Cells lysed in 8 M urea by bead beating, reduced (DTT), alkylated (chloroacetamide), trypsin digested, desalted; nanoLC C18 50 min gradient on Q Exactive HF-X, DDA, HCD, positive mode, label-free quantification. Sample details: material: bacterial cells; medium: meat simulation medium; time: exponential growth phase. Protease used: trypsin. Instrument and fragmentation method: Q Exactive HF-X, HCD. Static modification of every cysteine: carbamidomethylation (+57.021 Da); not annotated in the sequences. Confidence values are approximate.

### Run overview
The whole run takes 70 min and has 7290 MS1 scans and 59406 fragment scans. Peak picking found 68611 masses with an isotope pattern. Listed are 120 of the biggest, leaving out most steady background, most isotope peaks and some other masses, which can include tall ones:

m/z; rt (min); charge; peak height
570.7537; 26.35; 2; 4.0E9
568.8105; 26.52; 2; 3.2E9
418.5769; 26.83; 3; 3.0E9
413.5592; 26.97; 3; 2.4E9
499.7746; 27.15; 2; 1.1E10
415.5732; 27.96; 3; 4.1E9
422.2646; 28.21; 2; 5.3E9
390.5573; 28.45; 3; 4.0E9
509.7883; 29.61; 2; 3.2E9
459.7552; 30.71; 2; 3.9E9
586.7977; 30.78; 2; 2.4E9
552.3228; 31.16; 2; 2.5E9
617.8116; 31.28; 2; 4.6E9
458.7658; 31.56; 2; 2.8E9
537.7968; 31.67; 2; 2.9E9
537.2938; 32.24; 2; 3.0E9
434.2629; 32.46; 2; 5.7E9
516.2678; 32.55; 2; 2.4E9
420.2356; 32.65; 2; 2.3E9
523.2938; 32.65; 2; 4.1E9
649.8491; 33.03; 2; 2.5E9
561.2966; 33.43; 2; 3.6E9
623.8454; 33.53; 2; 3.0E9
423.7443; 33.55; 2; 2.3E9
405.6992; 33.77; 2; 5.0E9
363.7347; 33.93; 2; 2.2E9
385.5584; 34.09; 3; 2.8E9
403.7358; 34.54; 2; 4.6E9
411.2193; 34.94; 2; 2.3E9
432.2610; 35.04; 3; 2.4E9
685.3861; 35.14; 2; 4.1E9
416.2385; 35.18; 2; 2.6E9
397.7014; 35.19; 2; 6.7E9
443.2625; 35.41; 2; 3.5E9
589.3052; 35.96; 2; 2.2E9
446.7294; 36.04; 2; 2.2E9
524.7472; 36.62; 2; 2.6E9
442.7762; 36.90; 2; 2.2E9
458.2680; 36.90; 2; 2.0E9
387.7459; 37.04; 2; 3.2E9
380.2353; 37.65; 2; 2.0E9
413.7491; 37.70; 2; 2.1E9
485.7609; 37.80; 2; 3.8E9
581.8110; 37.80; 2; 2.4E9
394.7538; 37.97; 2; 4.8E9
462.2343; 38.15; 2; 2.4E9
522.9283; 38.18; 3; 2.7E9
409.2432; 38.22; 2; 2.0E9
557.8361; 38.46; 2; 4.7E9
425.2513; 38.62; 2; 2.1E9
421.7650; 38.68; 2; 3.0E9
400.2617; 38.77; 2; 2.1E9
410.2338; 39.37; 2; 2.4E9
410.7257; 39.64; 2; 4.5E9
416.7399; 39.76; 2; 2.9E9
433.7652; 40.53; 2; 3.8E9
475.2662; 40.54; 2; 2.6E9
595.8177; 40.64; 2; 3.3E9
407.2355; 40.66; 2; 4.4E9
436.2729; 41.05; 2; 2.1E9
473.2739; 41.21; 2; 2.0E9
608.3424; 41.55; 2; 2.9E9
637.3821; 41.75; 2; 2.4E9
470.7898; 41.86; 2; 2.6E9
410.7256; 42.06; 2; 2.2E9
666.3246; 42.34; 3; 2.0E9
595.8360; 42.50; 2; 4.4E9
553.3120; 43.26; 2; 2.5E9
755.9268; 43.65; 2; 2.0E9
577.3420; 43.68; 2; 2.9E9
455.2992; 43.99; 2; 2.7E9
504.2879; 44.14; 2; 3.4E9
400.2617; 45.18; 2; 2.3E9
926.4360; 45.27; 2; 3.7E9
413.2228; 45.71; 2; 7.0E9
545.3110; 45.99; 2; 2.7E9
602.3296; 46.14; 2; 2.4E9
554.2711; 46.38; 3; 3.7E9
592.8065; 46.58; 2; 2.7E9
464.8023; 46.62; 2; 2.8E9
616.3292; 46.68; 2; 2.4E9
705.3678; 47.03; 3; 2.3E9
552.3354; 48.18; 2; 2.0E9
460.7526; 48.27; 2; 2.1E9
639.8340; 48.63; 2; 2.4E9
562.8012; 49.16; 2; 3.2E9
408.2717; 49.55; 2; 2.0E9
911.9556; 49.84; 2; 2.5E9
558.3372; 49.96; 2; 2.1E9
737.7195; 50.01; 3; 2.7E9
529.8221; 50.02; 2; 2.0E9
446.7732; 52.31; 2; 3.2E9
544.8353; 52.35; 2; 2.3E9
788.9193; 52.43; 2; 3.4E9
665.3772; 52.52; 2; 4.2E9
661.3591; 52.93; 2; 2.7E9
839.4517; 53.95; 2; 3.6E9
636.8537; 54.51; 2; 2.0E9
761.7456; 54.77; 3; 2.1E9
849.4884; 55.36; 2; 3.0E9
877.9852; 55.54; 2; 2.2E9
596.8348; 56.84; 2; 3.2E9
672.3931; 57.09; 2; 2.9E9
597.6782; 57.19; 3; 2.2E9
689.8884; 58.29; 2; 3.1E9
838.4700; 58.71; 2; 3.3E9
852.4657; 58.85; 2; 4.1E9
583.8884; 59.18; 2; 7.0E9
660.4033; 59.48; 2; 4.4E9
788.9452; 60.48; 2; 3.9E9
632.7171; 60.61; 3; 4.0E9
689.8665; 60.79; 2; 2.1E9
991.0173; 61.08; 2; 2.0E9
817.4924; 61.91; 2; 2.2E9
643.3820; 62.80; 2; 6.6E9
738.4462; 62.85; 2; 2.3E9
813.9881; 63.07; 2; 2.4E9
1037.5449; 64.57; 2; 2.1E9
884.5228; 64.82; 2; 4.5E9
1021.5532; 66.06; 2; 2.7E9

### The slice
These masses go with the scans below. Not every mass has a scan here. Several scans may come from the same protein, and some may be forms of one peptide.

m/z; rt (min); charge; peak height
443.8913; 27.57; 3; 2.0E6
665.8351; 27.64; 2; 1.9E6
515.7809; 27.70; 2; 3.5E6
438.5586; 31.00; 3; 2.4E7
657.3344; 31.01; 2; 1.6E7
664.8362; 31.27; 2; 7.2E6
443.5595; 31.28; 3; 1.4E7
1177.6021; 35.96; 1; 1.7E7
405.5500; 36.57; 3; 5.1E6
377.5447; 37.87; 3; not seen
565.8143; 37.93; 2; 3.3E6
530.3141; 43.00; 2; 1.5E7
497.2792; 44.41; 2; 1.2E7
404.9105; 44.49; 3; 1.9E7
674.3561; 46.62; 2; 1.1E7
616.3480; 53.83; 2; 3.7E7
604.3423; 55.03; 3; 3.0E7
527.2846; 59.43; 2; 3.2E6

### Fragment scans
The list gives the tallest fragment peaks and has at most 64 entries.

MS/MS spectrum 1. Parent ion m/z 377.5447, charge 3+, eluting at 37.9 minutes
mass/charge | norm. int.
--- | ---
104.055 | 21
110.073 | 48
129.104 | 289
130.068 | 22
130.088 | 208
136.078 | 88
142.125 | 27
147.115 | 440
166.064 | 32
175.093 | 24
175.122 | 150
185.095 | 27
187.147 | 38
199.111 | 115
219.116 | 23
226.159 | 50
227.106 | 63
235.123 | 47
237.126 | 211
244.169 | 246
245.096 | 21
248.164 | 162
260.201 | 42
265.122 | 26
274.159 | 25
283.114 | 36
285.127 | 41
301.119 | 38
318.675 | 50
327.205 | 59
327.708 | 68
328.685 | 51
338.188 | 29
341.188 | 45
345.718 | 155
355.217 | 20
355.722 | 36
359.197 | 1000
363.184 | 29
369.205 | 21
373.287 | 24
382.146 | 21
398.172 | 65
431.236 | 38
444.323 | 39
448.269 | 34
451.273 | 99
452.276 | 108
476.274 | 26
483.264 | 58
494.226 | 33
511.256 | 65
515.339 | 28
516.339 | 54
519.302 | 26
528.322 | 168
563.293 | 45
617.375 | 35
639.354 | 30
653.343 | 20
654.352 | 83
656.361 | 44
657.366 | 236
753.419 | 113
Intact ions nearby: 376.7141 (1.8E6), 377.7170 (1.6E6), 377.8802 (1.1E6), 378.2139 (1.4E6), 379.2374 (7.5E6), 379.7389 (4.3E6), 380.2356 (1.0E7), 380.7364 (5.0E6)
Annotation:
ion	m/z
immonium M	104.055
immonium H	110.073
y1-H2O	129.104
y1-NH3	130.088
immonium Y	136.078
y1	147.115
a2	187.147
y5++	328.685
y4	519.302
y5	656.361
y6	753.419
Ranking:
  LTYPHQLMK (95%)
From: Ribosomal RNA large subunit methyltransferase H (rlmH, A0A1D2LF38)

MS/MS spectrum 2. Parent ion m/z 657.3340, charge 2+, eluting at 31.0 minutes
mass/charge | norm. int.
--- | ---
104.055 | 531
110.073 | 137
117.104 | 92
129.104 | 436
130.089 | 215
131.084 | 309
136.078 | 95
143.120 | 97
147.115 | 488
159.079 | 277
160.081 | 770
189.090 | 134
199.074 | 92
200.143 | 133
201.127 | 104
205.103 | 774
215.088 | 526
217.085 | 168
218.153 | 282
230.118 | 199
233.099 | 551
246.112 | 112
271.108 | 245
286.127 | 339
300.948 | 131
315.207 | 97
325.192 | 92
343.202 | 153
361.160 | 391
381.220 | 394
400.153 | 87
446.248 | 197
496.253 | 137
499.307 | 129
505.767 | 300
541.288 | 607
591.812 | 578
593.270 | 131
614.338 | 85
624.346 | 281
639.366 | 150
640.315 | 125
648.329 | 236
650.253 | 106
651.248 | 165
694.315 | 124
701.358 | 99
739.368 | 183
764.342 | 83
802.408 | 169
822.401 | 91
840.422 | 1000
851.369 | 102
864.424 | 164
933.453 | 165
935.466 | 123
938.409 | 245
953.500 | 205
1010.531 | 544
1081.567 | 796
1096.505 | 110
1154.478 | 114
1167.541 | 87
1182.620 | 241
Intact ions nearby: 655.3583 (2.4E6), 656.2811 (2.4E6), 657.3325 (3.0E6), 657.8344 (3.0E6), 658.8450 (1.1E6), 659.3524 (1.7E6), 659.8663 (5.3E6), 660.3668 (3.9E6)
Annotation:
ion	m/z
immonium M	104.055
y1-H2O	129.104
y1-NH3	130.089
immonium Y	136.078
y1	147.115
internal-TD-CO	189.090
internal-TD-H2O	199.074
y2-H2O	200.143
y2-NH3	201.127
a2	205.103
b2-H2O	215.088
internal-TD	217.085
y2	218.153
internal-TAG	230.118
b2	233.099
b3-H2O	286.127
internal-TAGI	343.202
b4	361.160
y3	381.220
y4	496.253
y9++	505.767
y10++	541.288
y11++	591.812
y5	624.346
prec-H2O++	648.329
y6	739.368
y7	840.422
b9	933.453
y8	953.500
y9	1010.531
y10	1081.567
b10	1096.505
b11	1167.541
y11	1182.620
Ranking:
  MTAGITDKDYAK (99%)
From: Penicillin-binding transpeptidase domain-containing protein (CNY62_03105, A0A1D2LX13)

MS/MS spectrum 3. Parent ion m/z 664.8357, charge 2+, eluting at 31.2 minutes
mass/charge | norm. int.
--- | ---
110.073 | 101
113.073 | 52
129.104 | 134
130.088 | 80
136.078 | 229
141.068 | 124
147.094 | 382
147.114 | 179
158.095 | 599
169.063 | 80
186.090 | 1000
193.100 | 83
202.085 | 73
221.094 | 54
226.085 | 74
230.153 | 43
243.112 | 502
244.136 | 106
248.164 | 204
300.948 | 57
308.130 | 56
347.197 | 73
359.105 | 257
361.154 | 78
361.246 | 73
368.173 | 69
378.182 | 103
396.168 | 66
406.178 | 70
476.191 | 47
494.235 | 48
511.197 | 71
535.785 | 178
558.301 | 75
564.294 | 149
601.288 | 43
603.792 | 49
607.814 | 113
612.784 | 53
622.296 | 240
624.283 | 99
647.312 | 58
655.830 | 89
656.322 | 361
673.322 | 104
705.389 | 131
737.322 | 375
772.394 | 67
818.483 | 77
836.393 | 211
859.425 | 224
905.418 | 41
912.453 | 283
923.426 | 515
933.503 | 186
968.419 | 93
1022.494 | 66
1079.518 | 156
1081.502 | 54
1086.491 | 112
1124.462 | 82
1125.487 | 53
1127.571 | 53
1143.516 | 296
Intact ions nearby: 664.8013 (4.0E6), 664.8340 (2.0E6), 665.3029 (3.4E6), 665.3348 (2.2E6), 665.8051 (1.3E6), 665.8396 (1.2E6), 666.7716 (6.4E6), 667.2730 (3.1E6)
Annotation:
ion	m/z
immonium H	110.073
y1-H2O	129.104
y1-NH3	130.088
y1	147.114
b2	202.085
y2-H2O	230.153
y2	248.164
y3	361.246
a4	368.173
b4	396.168
b5	511.197
y9++	535.785
y10++	564.294
y11++	607.814
b6	624.283
prec-H2O++	655.830
prec-NH3++	656.322
y6	705.389
y8	933.503
b9	968.419
b10	1081.502
Ranking:
  NSGHDISQELTK (99%)
From: Uncharacterized protein (CNY62_12190, A0A1D2L3V5)
Looks chimeric with: NAGYSVDGAM[+15.9949]AEK, charge 2, m/z 664.80; its peaks: b2 186.090, b3 243.112, y3 347.197, b4 406.178, y4 494.235, y6 622.296, y7 737.322, y8 836.393, y9 923.426, y10 1086.491, y11 1143.516

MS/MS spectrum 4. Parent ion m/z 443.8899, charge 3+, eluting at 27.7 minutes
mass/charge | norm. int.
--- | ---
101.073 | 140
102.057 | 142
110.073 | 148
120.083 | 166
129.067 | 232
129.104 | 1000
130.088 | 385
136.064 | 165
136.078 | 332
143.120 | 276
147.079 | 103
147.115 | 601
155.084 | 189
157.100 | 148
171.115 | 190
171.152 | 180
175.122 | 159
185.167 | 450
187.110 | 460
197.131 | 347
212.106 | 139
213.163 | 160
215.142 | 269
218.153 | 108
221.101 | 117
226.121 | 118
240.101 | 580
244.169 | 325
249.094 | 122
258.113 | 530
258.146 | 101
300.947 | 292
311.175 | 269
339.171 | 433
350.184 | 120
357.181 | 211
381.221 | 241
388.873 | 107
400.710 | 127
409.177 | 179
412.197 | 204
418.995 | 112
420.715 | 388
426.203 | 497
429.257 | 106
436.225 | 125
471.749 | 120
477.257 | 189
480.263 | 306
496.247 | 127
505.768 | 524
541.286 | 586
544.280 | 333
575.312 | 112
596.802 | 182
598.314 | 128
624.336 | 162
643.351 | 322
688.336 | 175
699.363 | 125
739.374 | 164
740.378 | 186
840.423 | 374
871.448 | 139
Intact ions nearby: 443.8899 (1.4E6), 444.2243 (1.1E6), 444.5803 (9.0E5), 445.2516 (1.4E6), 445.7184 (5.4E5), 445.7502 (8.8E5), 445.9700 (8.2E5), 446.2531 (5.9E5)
Relative to scan 2, the neutral mass is about 15.99 Da heavier. Shared peaks include scan 2's y1, y2, y3, y4, y6, y7, y9++ and y10++. Moved by the same mass: scan 2's b2 to 249.094.
Annotation:
ion	m/z
y1-H2O	129.104
y1-NH3	130.088
immonium Y	136.078
y1	147.115
y2	218.153
a2	221.101
b2	249.094
y3	381.221
y7-NH3++	412.197
y7++	420.715
y8++	477.257
y4	496.247
y9++	505.768
y10++	541.286
y6	739.374
y7	840.423
Ranking:
  M[+15.9949]TAGITDKDYAK (99%)
From: Penicillin-binding transpeptidase domain-containing protein (CNY62_03105, A0A1D2LX13)

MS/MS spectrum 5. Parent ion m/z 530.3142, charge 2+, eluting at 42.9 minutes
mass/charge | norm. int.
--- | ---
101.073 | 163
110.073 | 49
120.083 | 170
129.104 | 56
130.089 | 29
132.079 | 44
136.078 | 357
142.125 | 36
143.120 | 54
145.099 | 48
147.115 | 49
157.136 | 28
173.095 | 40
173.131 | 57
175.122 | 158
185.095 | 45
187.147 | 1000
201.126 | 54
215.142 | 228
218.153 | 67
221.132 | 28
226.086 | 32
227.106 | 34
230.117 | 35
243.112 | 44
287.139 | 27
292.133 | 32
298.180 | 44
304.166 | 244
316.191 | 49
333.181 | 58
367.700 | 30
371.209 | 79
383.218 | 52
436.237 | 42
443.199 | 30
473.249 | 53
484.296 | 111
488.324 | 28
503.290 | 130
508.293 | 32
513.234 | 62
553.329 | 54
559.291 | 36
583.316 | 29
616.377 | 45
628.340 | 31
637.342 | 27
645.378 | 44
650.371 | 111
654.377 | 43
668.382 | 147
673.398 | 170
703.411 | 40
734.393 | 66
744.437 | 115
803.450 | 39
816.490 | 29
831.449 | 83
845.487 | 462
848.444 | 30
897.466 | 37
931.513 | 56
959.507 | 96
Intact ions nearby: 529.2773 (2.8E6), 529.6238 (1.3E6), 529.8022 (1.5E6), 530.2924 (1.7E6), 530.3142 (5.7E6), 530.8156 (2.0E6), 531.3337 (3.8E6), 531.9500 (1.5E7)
Annotation:
ion	m/z
y1-H2O	129.104
y1-NH3	130.089
internal-TA-CO	145.099
y1	147.115
internal-TA	173.095
a2	187.147
y2-NH3	201.126
b2	215.142
y2	218.153
internal-TAG	230.117
b3-H2O	298.180
b3	316.191
y3	333.181
y5	503.290
y6	616.377
y7	673.398
y8	744.437
y9	845.487
Ranking:
  TITAGIGLDAK (99%)
From: Penicillin-binding transpeptidase domain-containing protein (CNY62_03105, A0A1D2LX13)
Looks chimeric with: HGGIAFGTDPEVAYR, charge 3, m/z 530.60; its peaks: y1 175.122, b5 436.237, y4 508.293, y5 637.342, y6 734.393

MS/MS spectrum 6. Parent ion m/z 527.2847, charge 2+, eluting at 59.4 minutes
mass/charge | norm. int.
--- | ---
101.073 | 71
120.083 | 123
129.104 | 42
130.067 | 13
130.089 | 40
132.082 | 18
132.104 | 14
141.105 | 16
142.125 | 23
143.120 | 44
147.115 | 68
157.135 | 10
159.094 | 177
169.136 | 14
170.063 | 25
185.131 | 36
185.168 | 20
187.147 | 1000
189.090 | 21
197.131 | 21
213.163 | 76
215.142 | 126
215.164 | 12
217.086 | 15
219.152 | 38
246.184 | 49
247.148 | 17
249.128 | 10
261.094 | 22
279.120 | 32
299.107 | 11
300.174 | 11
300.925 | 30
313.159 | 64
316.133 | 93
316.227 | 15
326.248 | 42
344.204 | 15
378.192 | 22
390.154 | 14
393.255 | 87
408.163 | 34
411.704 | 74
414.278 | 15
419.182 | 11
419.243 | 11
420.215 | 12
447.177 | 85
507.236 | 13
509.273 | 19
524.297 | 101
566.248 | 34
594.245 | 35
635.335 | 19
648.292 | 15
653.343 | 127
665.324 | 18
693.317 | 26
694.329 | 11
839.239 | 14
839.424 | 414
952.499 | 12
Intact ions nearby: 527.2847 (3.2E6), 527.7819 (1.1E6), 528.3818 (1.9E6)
Annotation:
ion	m/z
immonium F	120.083
y1-H2O	129.104
y1-NH3	130.089
y1	147.115
immonium W	159.094
a2	187.147
b2-H2O	197.131
b2	215.142
internal-FV-CO	219.152
y2	246.184
internal-FV	247.148
internal-EM	261.094
internal-MF	279.120
internal-LW	300.174
internal-WE	316.133
internal-MFV	378.192
internal-EMF-H2O	390.154
y3	393.255
internal-EMF	408.163
y6-NH3++	411.704
y6++	420.215
internal-WEM	447.177
internal-EMFV	507.236
y4	524.297
internal-WEMF	594.245
y5-H2O	635.335
y5	653.343
y6	839.424
Ranking:
  TLWEMFVK (99%)
From: ATP-dependent DNA helicase RecQ (BTBSAS_110092, A0A1D2LUS6)

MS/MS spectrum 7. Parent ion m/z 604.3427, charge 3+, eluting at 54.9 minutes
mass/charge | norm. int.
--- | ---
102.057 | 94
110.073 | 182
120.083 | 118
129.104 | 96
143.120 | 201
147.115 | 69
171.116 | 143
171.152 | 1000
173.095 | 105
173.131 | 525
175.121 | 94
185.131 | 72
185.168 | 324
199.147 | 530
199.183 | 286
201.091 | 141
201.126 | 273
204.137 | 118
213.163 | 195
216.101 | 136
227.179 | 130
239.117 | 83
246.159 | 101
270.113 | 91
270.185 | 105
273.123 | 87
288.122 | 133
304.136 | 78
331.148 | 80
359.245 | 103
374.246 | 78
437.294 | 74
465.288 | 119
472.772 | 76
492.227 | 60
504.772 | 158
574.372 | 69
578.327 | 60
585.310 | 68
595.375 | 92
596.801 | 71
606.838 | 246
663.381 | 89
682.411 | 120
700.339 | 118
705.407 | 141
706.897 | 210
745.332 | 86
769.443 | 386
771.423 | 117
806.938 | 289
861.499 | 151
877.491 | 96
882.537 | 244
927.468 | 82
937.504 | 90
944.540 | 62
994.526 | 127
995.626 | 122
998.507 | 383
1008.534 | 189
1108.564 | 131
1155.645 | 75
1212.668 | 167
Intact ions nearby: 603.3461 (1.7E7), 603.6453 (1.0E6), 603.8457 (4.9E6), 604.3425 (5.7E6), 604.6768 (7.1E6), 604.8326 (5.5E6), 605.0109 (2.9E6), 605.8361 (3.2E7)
Annotation:
ion	m/z
immonium E	102.057
immonium H	110.073
a2	171.152
y1	175.121
b2	199.147
y2	246.159
internal-AES-H2O	270.113
b3	270.185
internal-AES	288.122
internal-LGC	331.148
y3	359.245
y10++	578.327
y5	595.375
y11++	606.838
y12++	663.381
y6	682.411
y13++	706.897
y7	769.443
y14++	771.423
y15++	806.938
y10	1155.645
y11	1212.668
Ranking:
  VVAESLGCLLSSHVIAR (99%)
From: BMC domain-containing protein (BTBSAS_20040, A0A1D2K2J0)
Looks chimeric with: SIM[+15.9949]GVMSLGIGK, charge 2, m/z 604.83; its peaks: y1 147.115, b2 201.126, y2 204.137, y4 374.246, y7 705.407, y9 861.499, y10 1008.534

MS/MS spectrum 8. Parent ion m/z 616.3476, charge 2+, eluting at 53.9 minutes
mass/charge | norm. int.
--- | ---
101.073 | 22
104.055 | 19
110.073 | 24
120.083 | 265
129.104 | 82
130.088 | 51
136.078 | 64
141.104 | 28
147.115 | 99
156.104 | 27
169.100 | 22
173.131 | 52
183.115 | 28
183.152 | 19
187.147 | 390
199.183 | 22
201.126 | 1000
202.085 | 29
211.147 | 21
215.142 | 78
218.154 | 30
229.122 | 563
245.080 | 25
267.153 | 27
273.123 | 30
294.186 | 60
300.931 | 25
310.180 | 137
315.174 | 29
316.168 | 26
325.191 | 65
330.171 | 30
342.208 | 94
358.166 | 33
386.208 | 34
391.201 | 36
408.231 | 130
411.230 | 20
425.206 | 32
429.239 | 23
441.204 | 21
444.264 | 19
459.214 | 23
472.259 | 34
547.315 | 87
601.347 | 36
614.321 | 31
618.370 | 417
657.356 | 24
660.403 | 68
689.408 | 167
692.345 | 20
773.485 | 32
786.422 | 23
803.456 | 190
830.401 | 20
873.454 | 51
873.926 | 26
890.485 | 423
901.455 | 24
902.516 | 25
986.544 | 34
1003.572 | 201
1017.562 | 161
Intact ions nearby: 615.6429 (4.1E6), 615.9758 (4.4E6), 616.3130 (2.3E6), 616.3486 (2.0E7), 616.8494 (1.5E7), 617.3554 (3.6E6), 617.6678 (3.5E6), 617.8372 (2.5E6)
Annotation:
ion	m/z
immonium F	120.083
y1-H2O	129.104
y1-NH3	130.088
internal-AP-CO	141.104
y1	147.115
internal-AP	169.100
internal-PI-CO	183.152
a2	201.126
internal-SN	202.085
internal-PI	211.147
b2	229.122
internal-SNA	273.123
y2	294.186
internal-PIN	325.191
b3	342.208
internal-LSNA	386.208
y3-NH3	391.201
y3	408.231
b4-H2O	411.230
b4	429.239
internal-PINF	472.259
y5-NH3	601.347
b6	614.321
y5	618.370
y6	689.408
y7-NH3	786.422
y7	803.456
y8-NH3	873.454
y8	890.485
y9-NH3	986.544
y9	1003.572
Ranking:
  DILSNAPINFK (99%)
From: Uncharacterized protein (CNY62_12190, A0A1D2L3V5)

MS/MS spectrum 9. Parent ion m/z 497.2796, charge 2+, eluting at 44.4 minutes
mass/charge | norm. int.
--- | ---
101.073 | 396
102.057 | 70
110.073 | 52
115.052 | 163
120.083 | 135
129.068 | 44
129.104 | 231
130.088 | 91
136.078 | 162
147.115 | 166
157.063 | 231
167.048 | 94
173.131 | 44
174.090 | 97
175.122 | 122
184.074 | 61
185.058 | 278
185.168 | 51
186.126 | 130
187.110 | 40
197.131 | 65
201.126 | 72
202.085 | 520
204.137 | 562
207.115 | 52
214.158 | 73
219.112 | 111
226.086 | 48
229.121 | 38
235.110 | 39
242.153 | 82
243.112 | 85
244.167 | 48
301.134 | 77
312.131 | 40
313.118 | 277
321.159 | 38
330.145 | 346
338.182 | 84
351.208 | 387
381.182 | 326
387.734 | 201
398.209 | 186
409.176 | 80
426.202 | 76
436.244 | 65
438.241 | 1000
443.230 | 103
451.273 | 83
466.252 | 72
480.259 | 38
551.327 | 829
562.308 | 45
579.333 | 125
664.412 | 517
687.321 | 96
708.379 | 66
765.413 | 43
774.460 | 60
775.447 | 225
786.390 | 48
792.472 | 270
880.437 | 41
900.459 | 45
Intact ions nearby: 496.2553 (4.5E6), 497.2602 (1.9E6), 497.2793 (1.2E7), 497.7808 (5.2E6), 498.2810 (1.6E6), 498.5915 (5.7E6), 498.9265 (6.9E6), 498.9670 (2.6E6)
Annotation:
ion	m/z
immonium Q	101.073
immonium F	120.083
y1-H2O	129.104
y1-NH3	130.088
y1	147.115
internal-IS-CO	173.131
a2	174.090
b2-H2O	184.074
b2-NH3	185.058
y2-H2O	186.126
y2-NH3	187.110
internal-IS	201.126
b2	202.085
y2	204.137
internal-SF-CO	207.115
internal-QL-CO	214.158
internal-SF	235.110
internal-QL	242.153
internal-NQ	243.112
b3-H2O	312.131
b3-NH3	313.118
b3	330.145
y3	351.208
y7-H2O++	387.734
b4-NH3	426.202
y4	438.241
b4	443.230
y5	551.327
y6	664.412
y7-H2O	774.460
y7-NH3	775.447
y7	792.472
Ranking:
  SNQLISFGK (99%)
From: Ribosomal RNA large subunit methyltransferase H (rlmH, A0A1D2LF38)

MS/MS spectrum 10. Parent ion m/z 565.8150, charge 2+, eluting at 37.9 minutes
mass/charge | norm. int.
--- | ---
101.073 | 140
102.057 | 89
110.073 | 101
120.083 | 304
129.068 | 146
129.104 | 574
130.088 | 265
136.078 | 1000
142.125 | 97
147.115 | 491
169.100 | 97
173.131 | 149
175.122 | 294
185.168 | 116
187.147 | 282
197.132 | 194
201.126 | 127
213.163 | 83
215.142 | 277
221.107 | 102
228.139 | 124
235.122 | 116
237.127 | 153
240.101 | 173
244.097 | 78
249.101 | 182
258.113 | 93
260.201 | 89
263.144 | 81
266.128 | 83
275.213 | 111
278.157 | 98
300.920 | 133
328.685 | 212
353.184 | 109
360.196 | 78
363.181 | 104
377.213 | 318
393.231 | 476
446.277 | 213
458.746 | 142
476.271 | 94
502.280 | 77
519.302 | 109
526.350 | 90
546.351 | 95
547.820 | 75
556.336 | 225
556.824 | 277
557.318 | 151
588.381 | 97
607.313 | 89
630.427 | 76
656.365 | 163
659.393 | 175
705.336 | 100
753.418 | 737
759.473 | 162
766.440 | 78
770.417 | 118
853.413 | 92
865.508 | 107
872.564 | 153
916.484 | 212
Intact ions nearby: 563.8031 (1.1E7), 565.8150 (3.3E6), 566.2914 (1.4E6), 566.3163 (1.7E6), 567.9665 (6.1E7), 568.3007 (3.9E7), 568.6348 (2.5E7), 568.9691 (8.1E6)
Same neutral mass as scan 1, in a different charge state and at about the same time. Recurring here: that scan's y1, y4, y5, y5++ and y6.
Annotation:
ion	m/z
immonium Q	101.073
immonium H	110.073
y1-H2O	129.104
y1-NH3	130.088
immonium Y	136.078
y1	147.115
a2	187.147
b2-H2O	197.132
b2	215.142
internal-PH	235.122
internal-HQ	266.128
y2	278.157
y5++	328.685
b3-H2O	360.196
internal-PHQ	363.181
y6++	377.213
y7++	458.746
internal-PHQL	476.271
y4-NH3	502.280
y4	519.302
internal-PHQLM	607.313
y5	656.365
y6	753.418
y7	916.484
Ranking:
  LTYPHQLMK (99%)
From: Ribosomal RNA large subunit methyltransferase H (rlmH, A0A1D2LF38)

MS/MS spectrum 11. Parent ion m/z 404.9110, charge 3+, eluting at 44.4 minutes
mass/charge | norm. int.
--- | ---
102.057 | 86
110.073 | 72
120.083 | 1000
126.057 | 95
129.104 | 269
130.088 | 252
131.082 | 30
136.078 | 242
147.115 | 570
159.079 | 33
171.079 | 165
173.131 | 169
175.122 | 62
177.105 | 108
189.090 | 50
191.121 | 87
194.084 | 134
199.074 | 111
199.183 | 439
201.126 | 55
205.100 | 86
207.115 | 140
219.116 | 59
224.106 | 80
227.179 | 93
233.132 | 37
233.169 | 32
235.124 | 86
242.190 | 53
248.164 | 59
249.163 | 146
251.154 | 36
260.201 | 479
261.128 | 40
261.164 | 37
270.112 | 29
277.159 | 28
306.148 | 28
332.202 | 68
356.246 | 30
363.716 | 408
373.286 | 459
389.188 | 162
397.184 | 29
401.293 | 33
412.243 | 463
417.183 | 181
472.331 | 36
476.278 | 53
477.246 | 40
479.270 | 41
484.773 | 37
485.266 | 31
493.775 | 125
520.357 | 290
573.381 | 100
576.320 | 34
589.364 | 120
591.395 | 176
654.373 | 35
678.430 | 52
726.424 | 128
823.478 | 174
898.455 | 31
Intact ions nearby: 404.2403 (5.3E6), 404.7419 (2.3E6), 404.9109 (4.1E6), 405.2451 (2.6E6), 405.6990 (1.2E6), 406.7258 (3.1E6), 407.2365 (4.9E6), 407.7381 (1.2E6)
Annotation:
ion	m/z
immonium E	102.057
immonium H	110.073
y1-H2O	129.104
y1-NH3	130.088
immonium Y	136.078
y1	147.115
a2	199.183
b2	227.179
y2	248.164
y6++	363.716
y7++	412.243
y4	476.278
internal-HLEV	479.270
y8-H2O++	484.773
y8-NH3++	485.266
y8++	493.775
internal-PHLEV	576.320
y5	589.364
y6	726.424
y7	823.478
Ranking:
  LIYPHLEVTK (99%)
From: Penicillin-binding transpeptidase domain-containing protein (CNY62_03105, A0A1D2LX13)

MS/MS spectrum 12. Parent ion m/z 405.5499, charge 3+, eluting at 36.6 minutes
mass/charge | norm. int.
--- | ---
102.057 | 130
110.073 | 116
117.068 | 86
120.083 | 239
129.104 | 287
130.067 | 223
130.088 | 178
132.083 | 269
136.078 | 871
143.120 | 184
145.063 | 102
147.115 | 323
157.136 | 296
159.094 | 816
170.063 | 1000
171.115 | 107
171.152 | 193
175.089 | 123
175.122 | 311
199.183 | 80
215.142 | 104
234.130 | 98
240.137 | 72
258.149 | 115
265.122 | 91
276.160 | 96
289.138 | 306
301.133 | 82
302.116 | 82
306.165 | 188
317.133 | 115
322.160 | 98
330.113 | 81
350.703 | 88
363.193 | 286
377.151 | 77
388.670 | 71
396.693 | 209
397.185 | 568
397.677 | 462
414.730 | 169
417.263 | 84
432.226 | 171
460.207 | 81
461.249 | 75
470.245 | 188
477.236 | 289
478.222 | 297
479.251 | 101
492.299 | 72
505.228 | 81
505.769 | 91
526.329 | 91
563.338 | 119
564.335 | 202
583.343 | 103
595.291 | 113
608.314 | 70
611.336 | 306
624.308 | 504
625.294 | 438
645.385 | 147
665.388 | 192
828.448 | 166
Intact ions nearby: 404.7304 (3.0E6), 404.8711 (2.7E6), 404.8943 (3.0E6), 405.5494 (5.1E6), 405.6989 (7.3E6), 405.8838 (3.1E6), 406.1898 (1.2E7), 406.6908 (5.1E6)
Annotation:
ion	m/z
immonium E	102.057
a2	117.068
immonium F	120.083
immonium Y	136.078
b2	145.063
y1	175.122
b3-H2O	240.137
b3	258.149
y6++	414.730
y3	417.263
y7-H2O++	470.245
y7++	479.251
y4	564.335
y5	665.388
y6	828.448
Ranking:
  SGLEYTFNKR (99%)
From: Penicillin-binding transpeptidase domain-containing protein (CNY62_03105, A0A1D2LX13)

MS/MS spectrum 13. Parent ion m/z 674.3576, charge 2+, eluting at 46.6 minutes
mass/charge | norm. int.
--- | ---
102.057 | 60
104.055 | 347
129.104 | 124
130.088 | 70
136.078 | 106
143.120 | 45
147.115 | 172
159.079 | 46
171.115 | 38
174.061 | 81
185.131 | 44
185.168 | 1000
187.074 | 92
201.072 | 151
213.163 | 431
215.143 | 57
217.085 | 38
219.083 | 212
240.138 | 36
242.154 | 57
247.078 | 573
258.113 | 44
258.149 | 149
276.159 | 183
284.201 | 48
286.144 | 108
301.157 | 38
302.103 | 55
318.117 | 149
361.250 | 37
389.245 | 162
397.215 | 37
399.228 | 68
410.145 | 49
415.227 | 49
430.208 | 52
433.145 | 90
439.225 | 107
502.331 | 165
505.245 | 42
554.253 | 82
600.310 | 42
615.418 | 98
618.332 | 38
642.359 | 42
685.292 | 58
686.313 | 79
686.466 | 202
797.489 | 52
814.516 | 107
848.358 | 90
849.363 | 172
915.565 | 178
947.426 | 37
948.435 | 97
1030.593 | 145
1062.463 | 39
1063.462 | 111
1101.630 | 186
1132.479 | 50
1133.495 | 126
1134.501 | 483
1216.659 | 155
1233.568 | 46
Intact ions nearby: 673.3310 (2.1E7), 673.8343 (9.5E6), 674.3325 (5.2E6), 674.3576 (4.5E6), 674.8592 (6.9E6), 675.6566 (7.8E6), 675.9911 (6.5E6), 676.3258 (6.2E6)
Annotation:
ion	m/z
immonium E	102.057
immonium M	104.055
y1-H2O	129.104
y1-NH3	130.088
y1	147.115
a2	219.083
b2	247.078
y2-H2O	258.149
y2	276.159
internal-TQA	301.157
internal-DAD	302.103
b3	318.117
y3	389.245
b4	433.145
y4	502.331
y5	615.418
y7-NH3	797.489
y7	814.516
y8	915.565
y9	1030.593
y10	1101.630
y11	1216.659
Ranking:
  MDADTQALLIEK (99%)
From: BMC domain-containing protein (BTBSAS_20040, A0A1D2K2J0)
Looks chimeric with: LVADVYMDYEK, charge 2, m/z 673.33; its peaks: b2 213.163, b3 284.201, b4 399.228, y3 439.225, y4 554.253, y5 685.292, y6 848.358, y7 947.426, y8 1062.463, y9 1133.495

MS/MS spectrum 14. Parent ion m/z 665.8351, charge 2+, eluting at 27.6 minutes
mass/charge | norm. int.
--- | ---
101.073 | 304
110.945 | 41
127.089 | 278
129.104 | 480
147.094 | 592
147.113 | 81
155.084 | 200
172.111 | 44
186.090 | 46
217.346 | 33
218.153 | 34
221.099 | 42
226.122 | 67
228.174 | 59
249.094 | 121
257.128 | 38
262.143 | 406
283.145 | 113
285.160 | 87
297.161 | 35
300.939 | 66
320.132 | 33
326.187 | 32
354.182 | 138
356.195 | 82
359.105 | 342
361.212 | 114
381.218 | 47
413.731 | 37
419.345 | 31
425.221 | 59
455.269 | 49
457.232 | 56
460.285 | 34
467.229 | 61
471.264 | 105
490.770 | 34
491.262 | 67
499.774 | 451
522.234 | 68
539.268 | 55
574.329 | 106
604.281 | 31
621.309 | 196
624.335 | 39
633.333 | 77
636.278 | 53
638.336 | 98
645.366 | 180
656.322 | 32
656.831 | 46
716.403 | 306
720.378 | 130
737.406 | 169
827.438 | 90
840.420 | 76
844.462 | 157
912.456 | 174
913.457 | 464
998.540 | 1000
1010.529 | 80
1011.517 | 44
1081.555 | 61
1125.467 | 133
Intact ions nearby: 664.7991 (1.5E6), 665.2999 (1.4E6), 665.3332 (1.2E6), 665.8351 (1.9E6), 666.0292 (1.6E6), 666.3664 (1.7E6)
Annotation:
ion	m/z
y1-H2O	129.104
y1	147.113
y2	218.153
a2	221.099
b2	249.094
b3	320.132
y3	381.218
y5	624.335
prec-CH4SO++	633.333
prec-H2O++	656.322
y7	840.420
y9	1010.529
y10	1081.555
Ranking:
  M[+15.9949]TAGITDKDYAK selected as M+1 (70%)
From: Penicillin-binding transpeptidase domain-containing protein (CNY62_03105, A0A1D2LX13), if the peptide is right

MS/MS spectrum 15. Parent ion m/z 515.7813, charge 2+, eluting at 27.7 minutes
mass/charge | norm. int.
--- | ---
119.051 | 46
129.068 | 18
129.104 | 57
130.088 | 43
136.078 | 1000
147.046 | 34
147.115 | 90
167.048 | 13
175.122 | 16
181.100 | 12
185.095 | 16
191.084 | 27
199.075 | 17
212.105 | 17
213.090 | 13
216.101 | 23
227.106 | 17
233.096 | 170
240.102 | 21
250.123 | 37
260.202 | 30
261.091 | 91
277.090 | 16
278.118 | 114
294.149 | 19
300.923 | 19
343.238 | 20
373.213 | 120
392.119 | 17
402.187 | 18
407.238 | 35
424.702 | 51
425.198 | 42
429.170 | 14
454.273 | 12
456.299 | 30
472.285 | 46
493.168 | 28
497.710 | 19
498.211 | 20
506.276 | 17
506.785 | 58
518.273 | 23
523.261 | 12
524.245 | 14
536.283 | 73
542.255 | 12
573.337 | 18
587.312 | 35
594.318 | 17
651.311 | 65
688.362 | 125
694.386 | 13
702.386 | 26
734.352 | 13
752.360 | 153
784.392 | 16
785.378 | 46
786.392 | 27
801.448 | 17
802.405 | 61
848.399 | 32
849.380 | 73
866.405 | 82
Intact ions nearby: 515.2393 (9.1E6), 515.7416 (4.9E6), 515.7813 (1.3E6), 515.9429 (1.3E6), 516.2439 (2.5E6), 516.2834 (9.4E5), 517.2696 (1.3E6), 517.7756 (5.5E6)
Annotation:
ion	m/z
y1-NH3	130.088
y1	147.115
b2-H2O	212.105
b2-NH3	213.090
y3	373.213
y4-H2O	454.273
y4	472.285
b5-NH3	542.255
y7	801.448
Ranking:
  QTVETVPEK (90%)
From: BMC domain-containing protein (BTBSAS_20040, A0A1D2K2J0)

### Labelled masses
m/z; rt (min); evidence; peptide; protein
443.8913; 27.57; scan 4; M[+15.9949]TAGITDKDYAK; Penicillin-binding transpeptidase domain-containing protein (A0A1D2LX13)
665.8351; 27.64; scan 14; M[+15.9949]TAGITDKDYAK selected as M+1 (uncertain); Penicillin-binding transpeptidase domain-containing protein (A0A1D2LX13), if the peptide is right
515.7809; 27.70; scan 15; QTVETVPEK; BMC domain-containing protein (A0A1D2K2J0)
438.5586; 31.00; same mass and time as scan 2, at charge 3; MTAGITDKDYAK; Penicillin-binding transpeptidase domain-containing protein (A0A1D2LX13)
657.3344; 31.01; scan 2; MTAGITDKDYAK; Penicillin-binding transpeptidase domain-containing protein (A0A1D2LX13)
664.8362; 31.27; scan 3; NSGHDISQELTK; Uncharacterized protein (A0A1D2L3V5)
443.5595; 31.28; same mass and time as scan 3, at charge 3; NSGHDISQELTK; Uncharacterized protein (A0A1D2L3V5)
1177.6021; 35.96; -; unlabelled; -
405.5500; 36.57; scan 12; SGLEYTFNKR; Penicillin-binding transpeptidase domain-containing protein (A0A1D2LX13)
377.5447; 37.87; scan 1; LTYPHQLMK; rlmH
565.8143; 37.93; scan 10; LTYPHQLMK; rlmH
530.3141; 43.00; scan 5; TITAGIGLDAK; Penicillin-binding transpeptidase domain-containing protein (A0A1D2LX13)
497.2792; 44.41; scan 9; SNQLISFGK; rlmH
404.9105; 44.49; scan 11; LIYPHLEVTK; Penicillin-binding transpeptidase domain-containing protein (A0A1D2LX13)
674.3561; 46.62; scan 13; MDADTQALLIEK; BMC domain-containing protein (A0A1D2K2J0)
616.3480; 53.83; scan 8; DILSNAPINFK; Uncharacterized protein (A0A1D2L3V5)
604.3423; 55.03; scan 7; VVAESLGCLLSSHVIAR; BMC domain-containing protein (A0A1D2K2J0)
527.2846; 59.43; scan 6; TLWEMFVK; ATP-dependent DNA helicase RecQ (A0A1D2LUS6)

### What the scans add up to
- Scans 1, 9 and 10: 2 peptides of Ribosomal RNA large subunit methyltransferase H (rlmH, A0A1D2LF38). These scans cover residues 121-138 of its 159 residues.
- Scans 2, 4, 5, 11 and 12: 4 peptides of Penicillin-binding transpeptidase domain-containing protein (CNY62_03105, A0A1D2LX13). These scans cover residues 300-309, 389-400, 425-435 and 561-570 of its 679 residues. Scan 14 may belong here too.
- Scans 3 and 8: 2 peptides of Uncharacterized protein (CNY62_12190, A0A1D2L3V5). These scans cover residues 39-49 and 76-87 of its 91 residues.
- Scans 7, 13 and 15: 3 peptides of BMC domain-containing protein (BTBSAS_20040, A0A1D2K2J0). These scans cover residues 63-91 and 96-104 of its 164 residues.